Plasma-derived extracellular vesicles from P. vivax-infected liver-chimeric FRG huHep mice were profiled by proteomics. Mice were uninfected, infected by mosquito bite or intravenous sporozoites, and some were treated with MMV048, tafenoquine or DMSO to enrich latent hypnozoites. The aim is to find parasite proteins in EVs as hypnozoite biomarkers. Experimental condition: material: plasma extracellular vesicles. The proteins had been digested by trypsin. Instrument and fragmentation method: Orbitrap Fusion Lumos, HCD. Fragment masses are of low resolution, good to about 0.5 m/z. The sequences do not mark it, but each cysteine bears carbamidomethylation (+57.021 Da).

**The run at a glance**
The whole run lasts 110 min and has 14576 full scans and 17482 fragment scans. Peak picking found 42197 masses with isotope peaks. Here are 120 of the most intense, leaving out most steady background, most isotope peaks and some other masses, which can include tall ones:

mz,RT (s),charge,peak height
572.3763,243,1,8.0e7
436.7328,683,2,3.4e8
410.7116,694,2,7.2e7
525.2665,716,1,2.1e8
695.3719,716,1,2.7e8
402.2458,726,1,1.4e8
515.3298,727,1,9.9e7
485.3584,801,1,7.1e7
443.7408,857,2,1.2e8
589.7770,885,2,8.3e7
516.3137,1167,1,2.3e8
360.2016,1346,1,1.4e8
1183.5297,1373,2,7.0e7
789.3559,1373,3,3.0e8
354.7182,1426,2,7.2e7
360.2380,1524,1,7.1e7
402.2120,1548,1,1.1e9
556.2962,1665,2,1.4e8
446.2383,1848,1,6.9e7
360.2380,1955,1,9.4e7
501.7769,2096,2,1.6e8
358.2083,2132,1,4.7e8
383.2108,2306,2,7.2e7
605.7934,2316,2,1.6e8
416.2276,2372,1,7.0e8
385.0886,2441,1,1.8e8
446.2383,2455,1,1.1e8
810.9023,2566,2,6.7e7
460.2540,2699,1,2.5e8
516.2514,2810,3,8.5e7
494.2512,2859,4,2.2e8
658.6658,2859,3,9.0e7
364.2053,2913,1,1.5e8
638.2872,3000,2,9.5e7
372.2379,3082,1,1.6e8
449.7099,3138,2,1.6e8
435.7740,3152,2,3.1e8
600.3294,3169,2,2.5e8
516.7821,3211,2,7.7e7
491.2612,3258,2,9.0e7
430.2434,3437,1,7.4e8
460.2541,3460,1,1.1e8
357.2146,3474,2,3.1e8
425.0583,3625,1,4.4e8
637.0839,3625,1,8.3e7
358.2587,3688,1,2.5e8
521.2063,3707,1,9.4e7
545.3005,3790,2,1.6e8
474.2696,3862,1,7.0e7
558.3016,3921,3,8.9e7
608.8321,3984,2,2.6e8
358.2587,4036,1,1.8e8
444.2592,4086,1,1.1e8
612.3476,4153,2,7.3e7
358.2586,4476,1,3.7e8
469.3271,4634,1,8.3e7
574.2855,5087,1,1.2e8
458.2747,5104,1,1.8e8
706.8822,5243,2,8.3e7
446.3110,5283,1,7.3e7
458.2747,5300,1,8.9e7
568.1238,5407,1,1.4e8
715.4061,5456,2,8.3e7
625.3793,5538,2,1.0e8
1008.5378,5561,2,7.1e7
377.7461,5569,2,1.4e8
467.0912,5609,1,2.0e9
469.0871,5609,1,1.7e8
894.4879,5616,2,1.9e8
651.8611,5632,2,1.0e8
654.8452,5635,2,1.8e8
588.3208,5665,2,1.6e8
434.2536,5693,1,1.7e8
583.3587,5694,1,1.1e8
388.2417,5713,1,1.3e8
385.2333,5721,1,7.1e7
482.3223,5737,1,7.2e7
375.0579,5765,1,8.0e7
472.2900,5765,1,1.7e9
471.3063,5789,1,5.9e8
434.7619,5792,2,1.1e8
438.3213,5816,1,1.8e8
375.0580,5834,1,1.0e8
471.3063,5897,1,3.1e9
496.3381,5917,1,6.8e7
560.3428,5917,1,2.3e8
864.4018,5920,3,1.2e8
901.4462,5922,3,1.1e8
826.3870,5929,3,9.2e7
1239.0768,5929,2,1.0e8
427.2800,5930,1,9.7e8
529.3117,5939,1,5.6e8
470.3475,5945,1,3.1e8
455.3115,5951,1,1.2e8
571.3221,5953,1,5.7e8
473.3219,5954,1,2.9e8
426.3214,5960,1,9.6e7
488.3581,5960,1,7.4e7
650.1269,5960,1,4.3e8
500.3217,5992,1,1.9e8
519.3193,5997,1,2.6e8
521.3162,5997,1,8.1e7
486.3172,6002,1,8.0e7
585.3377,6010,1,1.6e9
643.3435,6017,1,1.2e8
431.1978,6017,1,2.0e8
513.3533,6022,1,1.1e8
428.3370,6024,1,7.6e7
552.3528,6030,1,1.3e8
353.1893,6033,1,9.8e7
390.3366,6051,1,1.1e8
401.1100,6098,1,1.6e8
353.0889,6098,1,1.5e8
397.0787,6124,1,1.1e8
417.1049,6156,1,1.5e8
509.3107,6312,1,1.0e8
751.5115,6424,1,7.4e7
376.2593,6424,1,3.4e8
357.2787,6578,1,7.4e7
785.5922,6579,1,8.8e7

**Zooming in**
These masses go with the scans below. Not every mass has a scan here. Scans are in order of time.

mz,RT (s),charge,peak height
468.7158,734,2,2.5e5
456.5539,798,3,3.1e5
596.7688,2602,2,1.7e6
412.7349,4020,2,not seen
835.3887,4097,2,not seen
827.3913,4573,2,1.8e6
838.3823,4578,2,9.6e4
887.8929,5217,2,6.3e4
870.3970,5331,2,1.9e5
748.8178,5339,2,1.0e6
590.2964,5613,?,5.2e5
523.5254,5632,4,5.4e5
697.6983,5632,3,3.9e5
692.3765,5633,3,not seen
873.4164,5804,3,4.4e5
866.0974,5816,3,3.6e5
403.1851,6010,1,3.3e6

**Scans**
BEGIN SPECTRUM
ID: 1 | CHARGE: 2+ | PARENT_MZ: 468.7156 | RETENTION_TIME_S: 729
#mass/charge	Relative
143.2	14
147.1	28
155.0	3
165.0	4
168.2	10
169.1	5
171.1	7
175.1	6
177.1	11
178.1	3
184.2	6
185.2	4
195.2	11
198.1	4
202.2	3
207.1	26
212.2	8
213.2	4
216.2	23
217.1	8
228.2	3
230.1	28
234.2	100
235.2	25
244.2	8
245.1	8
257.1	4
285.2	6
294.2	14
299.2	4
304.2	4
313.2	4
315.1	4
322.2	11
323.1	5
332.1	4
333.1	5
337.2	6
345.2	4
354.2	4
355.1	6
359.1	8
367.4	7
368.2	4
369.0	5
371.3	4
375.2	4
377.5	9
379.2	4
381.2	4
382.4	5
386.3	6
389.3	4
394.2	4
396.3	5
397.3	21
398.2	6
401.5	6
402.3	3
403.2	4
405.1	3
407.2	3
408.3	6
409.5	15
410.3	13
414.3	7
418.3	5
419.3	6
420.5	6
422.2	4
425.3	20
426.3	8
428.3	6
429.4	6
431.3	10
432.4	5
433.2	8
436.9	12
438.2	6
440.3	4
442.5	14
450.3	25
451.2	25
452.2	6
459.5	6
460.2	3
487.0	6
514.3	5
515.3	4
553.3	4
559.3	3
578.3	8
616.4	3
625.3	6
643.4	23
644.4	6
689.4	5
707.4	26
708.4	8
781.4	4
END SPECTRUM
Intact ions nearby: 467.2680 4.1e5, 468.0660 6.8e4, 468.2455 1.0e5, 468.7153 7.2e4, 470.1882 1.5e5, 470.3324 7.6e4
Fragment annotation:
147.1: y1
202.2: a2
212.2: b2-H2O
230.1: b2
294.2: y2
322.2: b5++
359.1: b3
431.3: y3
578.3: y4
625.3: b5-H2O
643.4: b5
644.4: b5 isotope
689.4: y5-H2O
707.4: y5
708.4: y5 isotope
Match: TQEFHM(ox)K (firm, 99%)

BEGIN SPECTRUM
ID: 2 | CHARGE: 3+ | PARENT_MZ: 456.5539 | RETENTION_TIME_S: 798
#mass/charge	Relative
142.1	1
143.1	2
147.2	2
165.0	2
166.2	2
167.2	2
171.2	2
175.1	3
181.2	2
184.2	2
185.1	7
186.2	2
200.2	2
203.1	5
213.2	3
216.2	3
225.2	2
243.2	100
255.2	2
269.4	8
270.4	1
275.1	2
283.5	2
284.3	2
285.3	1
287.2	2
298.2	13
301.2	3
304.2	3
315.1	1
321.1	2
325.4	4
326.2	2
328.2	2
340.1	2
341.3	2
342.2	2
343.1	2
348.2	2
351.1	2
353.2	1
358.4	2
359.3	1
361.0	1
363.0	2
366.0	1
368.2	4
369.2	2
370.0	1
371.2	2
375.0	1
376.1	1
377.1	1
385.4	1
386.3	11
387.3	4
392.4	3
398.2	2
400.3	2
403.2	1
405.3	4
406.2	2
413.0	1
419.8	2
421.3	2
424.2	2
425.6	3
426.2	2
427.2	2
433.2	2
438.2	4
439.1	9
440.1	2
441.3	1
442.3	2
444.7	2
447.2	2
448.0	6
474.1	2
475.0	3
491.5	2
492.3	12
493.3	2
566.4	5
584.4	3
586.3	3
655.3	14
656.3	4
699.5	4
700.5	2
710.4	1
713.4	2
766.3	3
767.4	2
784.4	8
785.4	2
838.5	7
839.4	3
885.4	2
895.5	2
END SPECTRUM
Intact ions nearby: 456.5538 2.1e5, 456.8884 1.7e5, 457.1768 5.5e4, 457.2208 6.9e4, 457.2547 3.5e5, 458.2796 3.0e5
Fragment annotation:
175.1: y1
304.2: y2
368.2: b4-H2O
386.3: b4
405.3: y3
439.1: b8++
492.3: y4
493.3: y4 isotope
566.4: b6-H2O
584.4: b6
655.3: y5
656.3: y5 isotope
713.4: b7
784.4: y6
785.4: y6 isotope
885.4: y7
Match: KGTVPTEM(diox)STER (good, 90%)

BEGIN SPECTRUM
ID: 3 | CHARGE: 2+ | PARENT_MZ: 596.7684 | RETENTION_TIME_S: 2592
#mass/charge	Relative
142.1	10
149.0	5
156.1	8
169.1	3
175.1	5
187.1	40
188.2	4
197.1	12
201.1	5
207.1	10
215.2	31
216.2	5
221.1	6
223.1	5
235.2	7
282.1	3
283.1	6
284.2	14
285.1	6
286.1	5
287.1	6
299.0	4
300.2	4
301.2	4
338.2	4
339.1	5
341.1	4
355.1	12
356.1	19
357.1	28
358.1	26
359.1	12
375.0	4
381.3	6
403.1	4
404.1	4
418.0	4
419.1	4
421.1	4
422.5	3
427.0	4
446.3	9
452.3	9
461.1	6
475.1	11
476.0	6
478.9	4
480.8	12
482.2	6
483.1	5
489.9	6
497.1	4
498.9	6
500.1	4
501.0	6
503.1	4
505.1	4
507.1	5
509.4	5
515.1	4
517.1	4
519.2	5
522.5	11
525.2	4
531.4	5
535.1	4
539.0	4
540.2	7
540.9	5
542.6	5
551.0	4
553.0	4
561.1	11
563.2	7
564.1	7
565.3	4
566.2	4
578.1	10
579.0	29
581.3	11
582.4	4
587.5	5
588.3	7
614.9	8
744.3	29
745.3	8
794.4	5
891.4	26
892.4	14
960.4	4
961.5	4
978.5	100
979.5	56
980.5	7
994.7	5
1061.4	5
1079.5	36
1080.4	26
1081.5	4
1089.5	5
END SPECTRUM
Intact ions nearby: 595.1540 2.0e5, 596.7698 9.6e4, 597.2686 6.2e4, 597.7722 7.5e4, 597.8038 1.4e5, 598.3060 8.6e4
Fragment annotation:
175.1: y1
187.1: a2
197.1: b2-H2O
215.2: b2
284.2: b3-H2O
338.2: y2
446.3: y6++
452.3: y3
480.8: y7-H2O++
581.3: y4
582.4: y4 isotope
744.3: y5
745.3: y5 isotope
891.4: y6
892.4: y6 isotope
960.4: y7-H2O
978.5: y7
979.5: y7 isotope
1079.5: y8
1080.4: y8 isotope
Match: ITSFM(diox)ENYR (good, 90%)

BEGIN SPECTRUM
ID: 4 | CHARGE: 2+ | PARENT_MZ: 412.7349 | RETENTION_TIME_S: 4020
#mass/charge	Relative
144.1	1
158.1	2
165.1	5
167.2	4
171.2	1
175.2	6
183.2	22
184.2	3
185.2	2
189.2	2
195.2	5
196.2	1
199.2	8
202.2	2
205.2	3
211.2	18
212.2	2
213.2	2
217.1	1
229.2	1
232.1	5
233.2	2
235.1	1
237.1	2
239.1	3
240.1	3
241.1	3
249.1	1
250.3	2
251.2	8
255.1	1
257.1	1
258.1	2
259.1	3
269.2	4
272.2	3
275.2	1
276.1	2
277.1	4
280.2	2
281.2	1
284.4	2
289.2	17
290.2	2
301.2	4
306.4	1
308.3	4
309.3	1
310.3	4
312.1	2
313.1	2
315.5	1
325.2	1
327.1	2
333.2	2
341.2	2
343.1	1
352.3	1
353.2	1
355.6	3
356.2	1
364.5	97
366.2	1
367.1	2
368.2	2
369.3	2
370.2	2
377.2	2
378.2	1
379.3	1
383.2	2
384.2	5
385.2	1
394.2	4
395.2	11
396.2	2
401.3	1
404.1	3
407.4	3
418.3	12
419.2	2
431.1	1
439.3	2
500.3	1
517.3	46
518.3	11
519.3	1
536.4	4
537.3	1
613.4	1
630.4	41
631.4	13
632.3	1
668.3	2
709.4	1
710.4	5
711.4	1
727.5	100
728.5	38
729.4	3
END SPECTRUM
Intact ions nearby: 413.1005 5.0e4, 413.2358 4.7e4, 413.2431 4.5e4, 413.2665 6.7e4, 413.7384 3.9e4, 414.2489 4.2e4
Fragment annotation:
167.2: a2
175.2: y1
195.2: b2
272.2: y2-NH3
289.2: y2
308.3: b3
364.5: y6++
407.4: b4
418.3: y3
419.2: y3 isotope
517.3: y4
536.4: b5
537.3: b5 isotope
630.4: y5
631.4: y5 isotope
710.4: y6-NH3
711.4: y6-NH3 isotope
727.5: y6
728.5: y6 isotope
Match: PPLVENR (firm, 99%)

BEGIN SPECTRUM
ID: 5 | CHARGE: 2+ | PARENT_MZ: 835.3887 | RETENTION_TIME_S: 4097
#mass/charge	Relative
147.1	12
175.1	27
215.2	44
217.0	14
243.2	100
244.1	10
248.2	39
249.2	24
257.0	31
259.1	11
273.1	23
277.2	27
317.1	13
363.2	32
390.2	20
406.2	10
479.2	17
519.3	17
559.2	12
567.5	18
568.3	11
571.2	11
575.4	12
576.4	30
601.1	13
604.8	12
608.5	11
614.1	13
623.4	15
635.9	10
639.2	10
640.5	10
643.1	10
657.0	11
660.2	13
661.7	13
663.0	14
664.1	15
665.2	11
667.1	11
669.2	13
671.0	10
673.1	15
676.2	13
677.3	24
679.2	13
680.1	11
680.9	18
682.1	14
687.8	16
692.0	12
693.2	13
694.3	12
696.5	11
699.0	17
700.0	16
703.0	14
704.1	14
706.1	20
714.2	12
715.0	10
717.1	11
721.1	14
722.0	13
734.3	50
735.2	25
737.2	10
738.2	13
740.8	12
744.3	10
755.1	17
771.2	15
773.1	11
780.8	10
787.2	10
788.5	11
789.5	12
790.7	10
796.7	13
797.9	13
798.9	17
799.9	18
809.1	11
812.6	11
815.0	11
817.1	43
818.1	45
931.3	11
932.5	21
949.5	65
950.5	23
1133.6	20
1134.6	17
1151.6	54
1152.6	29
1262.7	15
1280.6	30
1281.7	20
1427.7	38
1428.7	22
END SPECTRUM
Fragment annotation:
147.1: y1
215.2: a2
243.2: b2
248.2: y2
363.2: y3
390.2: b3
519.3: b4
576.4: y5 or y10++
677.3: y6
734.3: y7
735.2: y7 isotope
932.5: y9-NH3
949.5: y9
950.5: y9 isotope
1151.6: y10
1152.6: y10 isotope
1262.7: y11-H2O
1280.6: y11
1281.7: y11 isotope
1427.7: y12
1428.7: y12 isotope
Match: IEFEW(ox)NTGTNVDTK (good, 90%)

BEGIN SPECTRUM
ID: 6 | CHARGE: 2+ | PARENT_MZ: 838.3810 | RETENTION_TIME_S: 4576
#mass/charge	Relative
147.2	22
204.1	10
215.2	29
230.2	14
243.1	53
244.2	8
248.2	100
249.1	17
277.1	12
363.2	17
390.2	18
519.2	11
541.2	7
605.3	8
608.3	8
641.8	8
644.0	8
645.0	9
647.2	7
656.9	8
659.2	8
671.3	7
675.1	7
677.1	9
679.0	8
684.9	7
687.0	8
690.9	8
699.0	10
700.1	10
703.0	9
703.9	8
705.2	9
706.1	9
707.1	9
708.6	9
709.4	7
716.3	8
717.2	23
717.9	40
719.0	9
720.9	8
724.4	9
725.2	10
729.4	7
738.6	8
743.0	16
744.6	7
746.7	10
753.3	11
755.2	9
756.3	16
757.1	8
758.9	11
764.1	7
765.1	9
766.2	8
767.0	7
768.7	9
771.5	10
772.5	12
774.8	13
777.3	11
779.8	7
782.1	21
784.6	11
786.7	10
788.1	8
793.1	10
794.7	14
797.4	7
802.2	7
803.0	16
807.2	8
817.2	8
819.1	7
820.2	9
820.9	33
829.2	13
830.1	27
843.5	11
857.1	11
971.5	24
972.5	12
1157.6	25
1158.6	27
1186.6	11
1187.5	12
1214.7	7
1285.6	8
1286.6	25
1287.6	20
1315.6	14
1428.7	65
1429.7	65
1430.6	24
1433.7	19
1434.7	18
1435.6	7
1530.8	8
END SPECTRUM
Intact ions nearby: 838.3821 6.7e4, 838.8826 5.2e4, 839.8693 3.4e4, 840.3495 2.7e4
Fragment annotation: -
Match: none found

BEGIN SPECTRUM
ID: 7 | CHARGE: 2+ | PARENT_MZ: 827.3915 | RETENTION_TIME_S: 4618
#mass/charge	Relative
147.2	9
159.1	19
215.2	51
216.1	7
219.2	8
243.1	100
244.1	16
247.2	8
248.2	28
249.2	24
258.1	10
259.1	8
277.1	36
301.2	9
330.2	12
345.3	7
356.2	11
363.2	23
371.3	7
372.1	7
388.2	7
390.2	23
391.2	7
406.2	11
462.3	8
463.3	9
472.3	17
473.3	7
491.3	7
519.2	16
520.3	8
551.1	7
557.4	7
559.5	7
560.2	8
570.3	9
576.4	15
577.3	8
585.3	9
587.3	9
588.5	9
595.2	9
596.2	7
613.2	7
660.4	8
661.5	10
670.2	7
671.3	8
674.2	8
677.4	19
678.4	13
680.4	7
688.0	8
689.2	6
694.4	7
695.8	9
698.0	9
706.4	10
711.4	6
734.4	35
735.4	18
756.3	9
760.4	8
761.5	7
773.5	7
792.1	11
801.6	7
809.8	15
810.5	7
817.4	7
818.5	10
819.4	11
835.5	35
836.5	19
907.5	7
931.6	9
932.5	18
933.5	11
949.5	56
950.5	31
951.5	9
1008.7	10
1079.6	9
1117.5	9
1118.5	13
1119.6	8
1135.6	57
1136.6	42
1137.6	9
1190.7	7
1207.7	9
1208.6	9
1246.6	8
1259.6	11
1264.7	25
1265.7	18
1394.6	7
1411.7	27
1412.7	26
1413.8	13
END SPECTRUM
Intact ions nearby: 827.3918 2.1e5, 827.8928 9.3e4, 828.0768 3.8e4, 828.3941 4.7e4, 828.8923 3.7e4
Relative to scan 5, the neutral mass is about 15.99 Da lighter. Shared peaks include that scan's b3, b4, y1, y2, y3, y6, y7 and y9. Moved by the same mass: scan 5's y10 to 1135.6, y11 to 1264.7, y12 to 1411.7.
Fragment annotation:
147.2: y1
159.1: Imm-W
215.2: a2
243.1: b2
248.2: y2
345.3: y3-H2O
363.2: y3
390.2: b3
391.2: b3 isotope
462.3: y4
491.3: a4
519.2: b4
576.4: y5
577.3: y5 isotope
660.4: y6-NH3
677.4: y6
706.4: y12++
734.4: y7
735.4: y7 isotope
817.4: y8-H2O
818.5: prec-H2O++
819.4: b6
835.5: y8
836.5: y8 isotope
932.5: y9-NH3
933.5: y9-NH3 isotope
949.5: y9
950.5: y9 isotope
1117.5: y10-H2O
1118.5: y10-NH3
1119.6: y10-NH3 isotope
1135.6: y10
1136.6: y10 isotope
1246.6: y11-H2O
1264.7: y11
1265.7: y11 isotope
1394.6: y12-NH3
1411.7: y12
1412.7: y12 isotope
Match: IEFEWNTGTNVDTK (firm, 99%)

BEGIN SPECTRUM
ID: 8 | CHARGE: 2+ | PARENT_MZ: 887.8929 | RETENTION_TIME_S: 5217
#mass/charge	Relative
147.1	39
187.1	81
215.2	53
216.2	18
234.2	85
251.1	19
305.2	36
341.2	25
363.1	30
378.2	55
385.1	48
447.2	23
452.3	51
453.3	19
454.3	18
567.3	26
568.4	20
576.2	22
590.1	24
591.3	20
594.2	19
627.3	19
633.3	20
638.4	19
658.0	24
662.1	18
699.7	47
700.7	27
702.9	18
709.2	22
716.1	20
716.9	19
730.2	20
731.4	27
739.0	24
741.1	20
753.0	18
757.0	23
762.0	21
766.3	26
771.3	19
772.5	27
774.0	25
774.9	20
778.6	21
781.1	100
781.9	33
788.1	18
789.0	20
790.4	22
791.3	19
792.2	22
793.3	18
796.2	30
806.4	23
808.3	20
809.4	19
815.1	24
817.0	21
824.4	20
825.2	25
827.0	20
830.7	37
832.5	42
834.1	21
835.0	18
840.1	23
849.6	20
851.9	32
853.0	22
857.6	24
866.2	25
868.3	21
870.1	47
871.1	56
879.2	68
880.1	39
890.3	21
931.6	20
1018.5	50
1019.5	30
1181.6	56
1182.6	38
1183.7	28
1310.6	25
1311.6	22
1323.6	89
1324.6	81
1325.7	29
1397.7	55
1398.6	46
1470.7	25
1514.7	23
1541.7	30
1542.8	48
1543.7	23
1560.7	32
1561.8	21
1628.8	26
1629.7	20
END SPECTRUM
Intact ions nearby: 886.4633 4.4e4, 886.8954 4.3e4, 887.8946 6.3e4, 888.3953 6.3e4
Fragment annotation: -
Match: no confident match

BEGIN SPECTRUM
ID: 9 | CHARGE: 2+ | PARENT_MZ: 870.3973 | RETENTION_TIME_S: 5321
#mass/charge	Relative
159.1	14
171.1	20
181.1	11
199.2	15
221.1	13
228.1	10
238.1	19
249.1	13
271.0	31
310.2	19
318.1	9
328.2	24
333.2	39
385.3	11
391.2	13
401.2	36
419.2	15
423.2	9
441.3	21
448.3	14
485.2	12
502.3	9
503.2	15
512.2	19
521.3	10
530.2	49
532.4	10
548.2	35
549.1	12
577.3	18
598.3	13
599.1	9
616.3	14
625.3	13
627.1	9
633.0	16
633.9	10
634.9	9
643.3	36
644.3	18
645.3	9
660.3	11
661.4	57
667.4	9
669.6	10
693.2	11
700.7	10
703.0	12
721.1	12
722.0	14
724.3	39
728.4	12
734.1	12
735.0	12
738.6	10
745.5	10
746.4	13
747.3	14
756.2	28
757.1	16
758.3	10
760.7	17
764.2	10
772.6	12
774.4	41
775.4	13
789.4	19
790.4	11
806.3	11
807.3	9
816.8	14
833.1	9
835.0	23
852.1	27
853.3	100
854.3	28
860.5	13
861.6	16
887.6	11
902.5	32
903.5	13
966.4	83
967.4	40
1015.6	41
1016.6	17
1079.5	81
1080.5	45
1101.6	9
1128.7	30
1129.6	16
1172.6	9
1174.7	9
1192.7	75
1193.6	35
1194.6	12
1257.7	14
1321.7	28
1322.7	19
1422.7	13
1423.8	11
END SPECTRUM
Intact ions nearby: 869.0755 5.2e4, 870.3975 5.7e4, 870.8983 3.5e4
Fragment annotation:
159.1: Imm-W
221.1: b2
318.1: b3
333.2: y2
391.2: a4
401.2: b4-H2O
419.2: b4
448.3: y3
530.2: b5-H2O
548.2: b5
549.1: b5 isotope
577.3: y4
643.3: b6-H2O
644.3: b6-H2O isotope
661.4: b6
724.3: y5
746.4: a7
774.4: b7
775.4: b7 isotope
853.3: y6
854.3: y6 isotope
861.6: prec-H2O++
887.6: b8
966.4: y7
967.4: y7 isotope
1079.5: y8
1080.5: y8 isotope
1192.7: y9
1193.6: y9 isotope
1321.7: y10
1322.7: y10 isotope
1422.7: y11
1423.8: y11 isotope
Match: M(diox)GPTELLIEM(ox)EDWK (good, 85%) or anything else (speculative, 15%)

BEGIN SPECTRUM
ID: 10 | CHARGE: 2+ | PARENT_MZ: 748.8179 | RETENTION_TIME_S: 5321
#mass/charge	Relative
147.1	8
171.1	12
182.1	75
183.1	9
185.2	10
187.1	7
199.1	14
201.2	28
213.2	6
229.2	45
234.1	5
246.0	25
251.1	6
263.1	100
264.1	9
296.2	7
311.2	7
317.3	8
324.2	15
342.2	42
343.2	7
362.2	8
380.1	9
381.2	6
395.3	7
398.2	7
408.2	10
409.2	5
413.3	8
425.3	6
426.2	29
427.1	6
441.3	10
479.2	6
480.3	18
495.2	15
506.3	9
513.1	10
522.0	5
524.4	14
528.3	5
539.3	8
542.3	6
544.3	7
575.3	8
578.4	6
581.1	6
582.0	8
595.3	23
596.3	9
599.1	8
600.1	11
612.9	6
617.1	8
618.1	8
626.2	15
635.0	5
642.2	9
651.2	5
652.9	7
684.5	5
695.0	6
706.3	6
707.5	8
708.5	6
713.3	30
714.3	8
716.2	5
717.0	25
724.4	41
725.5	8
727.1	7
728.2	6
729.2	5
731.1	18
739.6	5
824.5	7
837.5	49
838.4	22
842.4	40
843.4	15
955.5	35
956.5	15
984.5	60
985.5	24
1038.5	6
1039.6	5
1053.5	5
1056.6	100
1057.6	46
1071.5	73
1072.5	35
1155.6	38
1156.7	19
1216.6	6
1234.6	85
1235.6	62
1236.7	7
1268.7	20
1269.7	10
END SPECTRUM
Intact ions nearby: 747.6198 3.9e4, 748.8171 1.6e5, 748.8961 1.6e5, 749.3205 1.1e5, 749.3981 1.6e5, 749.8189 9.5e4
Fragment annotation:
147.1: y1
246.0: b2-NH3
263.1: b2
317.3: y3
398.2: a3
408.2: b3-H2O
426.2: b3
427.1: b3 isotope
480.3: y4
495.2: b4-H2O
513.1: b4
578.4: y5-NH3
595.3: y5
596.3: y5 isotope
642.2: b5-H2O
706.3: y6-H2O
724.4: y6
725.5: y6 isotope
837.5: y7
838.4: y7 isotope
984.5: y8
985.5: y8 isotope
1053.5: y9-H2O
1071.5: y9
1072.5: y9 isotope
1216.6: y10-H2O
1234.6: y10
1235.6: y10 isotope
Match: DM(ox)YSFLEDM(diox)GLK (good, 90%)

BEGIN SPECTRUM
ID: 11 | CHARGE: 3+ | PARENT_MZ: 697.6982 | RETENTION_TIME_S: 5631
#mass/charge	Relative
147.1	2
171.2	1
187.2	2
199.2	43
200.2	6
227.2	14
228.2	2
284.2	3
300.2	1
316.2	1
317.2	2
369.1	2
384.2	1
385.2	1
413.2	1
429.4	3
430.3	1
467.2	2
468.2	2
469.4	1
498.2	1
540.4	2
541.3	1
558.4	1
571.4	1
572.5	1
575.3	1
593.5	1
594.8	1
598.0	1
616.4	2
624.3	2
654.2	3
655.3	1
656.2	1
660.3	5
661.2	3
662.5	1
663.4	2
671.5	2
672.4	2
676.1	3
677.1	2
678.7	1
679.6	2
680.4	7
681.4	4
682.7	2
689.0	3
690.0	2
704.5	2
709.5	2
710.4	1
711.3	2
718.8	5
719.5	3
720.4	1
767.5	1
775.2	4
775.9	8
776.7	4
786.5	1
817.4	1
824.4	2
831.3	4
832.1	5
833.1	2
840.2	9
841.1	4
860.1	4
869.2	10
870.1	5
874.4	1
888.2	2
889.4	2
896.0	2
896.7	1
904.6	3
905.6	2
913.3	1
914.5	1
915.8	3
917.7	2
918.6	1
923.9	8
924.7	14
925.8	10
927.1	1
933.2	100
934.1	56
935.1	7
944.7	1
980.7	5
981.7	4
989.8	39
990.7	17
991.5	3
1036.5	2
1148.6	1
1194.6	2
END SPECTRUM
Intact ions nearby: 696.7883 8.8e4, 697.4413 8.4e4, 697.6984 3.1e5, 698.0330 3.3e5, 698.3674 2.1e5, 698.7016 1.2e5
Fragment annotation: -
Match: unidentified

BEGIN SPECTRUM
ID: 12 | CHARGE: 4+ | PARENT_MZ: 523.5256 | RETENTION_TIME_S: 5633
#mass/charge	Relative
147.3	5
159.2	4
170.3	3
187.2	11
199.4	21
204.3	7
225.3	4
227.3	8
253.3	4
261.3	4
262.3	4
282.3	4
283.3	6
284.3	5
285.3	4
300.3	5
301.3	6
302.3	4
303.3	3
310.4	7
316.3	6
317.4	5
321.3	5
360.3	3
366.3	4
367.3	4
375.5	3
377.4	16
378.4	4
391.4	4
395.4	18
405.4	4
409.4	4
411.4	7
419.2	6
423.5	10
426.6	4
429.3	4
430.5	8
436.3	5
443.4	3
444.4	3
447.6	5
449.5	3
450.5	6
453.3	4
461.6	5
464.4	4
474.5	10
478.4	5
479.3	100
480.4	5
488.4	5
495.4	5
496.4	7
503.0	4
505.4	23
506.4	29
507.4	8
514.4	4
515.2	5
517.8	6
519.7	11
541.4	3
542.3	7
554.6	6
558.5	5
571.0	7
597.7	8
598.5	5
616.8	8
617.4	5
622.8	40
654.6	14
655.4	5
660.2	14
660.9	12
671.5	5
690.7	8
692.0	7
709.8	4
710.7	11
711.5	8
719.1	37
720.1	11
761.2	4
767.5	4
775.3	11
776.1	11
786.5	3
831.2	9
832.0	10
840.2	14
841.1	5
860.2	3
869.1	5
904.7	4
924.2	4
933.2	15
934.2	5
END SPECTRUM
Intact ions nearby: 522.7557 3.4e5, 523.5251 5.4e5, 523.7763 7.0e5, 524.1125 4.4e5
Fragment annotation:
204.3: y2
227.3: b2
430.5: y4 or b8++
542.3: b5
558.5: y5
622.8: y17+++
660.2: y18+++
671.5: y6
690.7: y12++
710.7: b13++
719.1: y13++
775.3: y14++
840.2: y15++
933.2: y17++
Match: ILGEELGFASLHDLQLLGK and a calcium ion in place of two protons (+37.947 Da), position not fixed by the fragments (good, 90%)

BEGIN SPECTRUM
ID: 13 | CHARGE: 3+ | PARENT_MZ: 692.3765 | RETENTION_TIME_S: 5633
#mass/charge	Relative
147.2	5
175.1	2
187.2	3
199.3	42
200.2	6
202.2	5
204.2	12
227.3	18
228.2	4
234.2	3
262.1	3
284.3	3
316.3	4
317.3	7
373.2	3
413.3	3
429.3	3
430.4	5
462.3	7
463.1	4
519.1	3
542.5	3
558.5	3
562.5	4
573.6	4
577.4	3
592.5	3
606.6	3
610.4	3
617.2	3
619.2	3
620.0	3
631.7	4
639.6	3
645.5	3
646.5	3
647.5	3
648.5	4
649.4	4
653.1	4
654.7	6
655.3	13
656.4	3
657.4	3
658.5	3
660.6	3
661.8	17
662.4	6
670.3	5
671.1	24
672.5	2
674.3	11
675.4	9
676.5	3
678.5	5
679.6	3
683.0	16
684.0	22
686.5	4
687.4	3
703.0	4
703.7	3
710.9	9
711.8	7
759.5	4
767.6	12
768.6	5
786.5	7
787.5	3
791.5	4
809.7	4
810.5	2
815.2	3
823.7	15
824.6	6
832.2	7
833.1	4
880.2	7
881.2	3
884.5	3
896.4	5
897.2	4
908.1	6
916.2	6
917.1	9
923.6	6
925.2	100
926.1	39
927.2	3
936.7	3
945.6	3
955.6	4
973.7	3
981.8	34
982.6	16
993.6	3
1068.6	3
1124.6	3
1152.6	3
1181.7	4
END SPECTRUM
Fragment annotation: -
Match: not identified

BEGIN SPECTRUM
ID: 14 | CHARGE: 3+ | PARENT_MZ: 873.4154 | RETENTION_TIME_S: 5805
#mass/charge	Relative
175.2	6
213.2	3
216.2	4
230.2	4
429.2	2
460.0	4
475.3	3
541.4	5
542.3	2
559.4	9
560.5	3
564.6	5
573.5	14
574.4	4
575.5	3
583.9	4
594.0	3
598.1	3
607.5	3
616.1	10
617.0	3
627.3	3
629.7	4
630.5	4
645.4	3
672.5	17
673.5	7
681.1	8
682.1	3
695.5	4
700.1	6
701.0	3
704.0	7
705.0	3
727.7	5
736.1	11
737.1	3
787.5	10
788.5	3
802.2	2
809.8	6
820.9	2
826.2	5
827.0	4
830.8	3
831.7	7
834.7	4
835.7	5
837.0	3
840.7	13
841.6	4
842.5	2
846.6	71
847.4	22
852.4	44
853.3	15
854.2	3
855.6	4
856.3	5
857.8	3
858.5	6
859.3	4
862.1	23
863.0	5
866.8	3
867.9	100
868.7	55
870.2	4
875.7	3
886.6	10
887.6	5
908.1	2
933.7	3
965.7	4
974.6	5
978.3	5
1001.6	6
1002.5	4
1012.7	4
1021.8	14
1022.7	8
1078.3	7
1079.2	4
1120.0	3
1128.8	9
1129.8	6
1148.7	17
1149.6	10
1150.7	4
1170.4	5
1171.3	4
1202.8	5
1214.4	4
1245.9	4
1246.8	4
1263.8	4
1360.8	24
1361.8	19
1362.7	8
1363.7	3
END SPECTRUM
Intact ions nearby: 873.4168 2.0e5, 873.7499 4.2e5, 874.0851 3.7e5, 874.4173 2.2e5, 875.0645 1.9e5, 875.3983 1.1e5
Fragment annotation: -
Match: no peptide assigned

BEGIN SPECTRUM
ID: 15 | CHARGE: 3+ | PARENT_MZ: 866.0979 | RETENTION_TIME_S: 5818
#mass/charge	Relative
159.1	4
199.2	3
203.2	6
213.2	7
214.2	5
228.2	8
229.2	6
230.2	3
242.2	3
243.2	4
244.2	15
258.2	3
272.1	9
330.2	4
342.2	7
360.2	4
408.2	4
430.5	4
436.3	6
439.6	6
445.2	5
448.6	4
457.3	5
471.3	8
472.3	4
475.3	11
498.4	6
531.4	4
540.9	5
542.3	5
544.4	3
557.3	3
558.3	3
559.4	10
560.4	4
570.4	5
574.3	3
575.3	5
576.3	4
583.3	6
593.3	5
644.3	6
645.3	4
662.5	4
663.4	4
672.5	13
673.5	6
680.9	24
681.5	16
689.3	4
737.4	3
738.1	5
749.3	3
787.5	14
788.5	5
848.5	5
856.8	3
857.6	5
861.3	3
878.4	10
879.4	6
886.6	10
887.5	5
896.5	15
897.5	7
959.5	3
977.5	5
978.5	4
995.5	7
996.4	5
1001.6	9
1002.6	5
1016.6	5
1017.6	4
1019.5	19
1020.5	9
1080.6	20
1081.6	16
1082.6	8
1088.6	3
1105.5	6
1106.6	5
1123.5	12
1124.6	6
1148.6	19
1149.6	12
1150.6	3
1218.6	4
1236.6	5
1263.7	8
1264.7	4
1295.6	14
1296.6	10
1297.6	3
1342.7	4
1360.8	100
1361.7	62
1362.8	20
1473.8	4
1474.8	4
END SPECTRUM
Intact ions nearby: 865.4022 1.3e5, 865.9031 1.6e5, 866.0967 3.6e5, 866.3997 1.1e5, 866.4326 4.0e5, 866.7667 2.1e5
Fragment annotation:
199.2: b2-NH3
559.4: y5
560.4: y5 isotope
575.3: b5-H2O
593.3: b5
672.5: y6
673.5: y6 isotope
680.9: y12++
737.4: y13++
749.3: b7-H2O
787.5: y7
788.5: y7 isotope
878.4: b8-H2O
886.6: y8
887.5: y8 isotope
896.5: b8
897.5: b8 isotope
977.5: b9-H2O
995.5: b9
996.4: b9 isotope
1001.6: y9
1019.5: b18++
1105.5: b10-H2O
1123.5: b10
1124.6: b10 isotope
1148.6: y10
1149.6: y10 isotope
1218.6: b11-H2O
1236.6: b11
1263.7: y11
1264.7: y11 isotope
1342.7: y12-H2O
1360.8: y12
1361.7: y12 isotope
1473.8: y13
1474.8: y13 isotope
Match: QSM(diox)TLSSEVQIPDFDVDLGTILR (fair, 80%) or anything else (speculative, 20%)

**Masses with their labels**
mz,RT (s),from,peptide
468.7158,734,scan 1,TQEFHM(ox)K
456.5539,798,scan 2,KGTVPTEM(diox)STER
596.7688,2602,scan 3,ITSFM(diox)ENYR
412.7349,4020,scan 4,PPLVENR
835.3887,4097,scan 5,IEFEW(ox)NTGTNVDTK
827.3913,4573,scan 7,IEFEWNTGTNVDTK
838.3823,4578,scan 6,unlabelled
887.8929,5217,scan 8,unlabelled
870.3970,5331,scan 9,M(diox)GPTELLIEM(ox)EDWK
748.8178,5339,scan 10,DM(ox)YSFLEDM(diox)GLK
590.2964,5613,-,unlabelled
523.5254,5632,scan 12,ILGEELGFASLHDLQLLGK with a calcium ion in place of two protons (+37.947 Da); the site is not settled
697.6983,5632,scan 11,unlabelled
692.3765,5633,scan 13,unlabelled
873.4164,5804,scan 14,unlabelled
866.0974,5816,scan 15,QSM(diox)TLSSEVQIPDFDVDLGTILR (uncertain)
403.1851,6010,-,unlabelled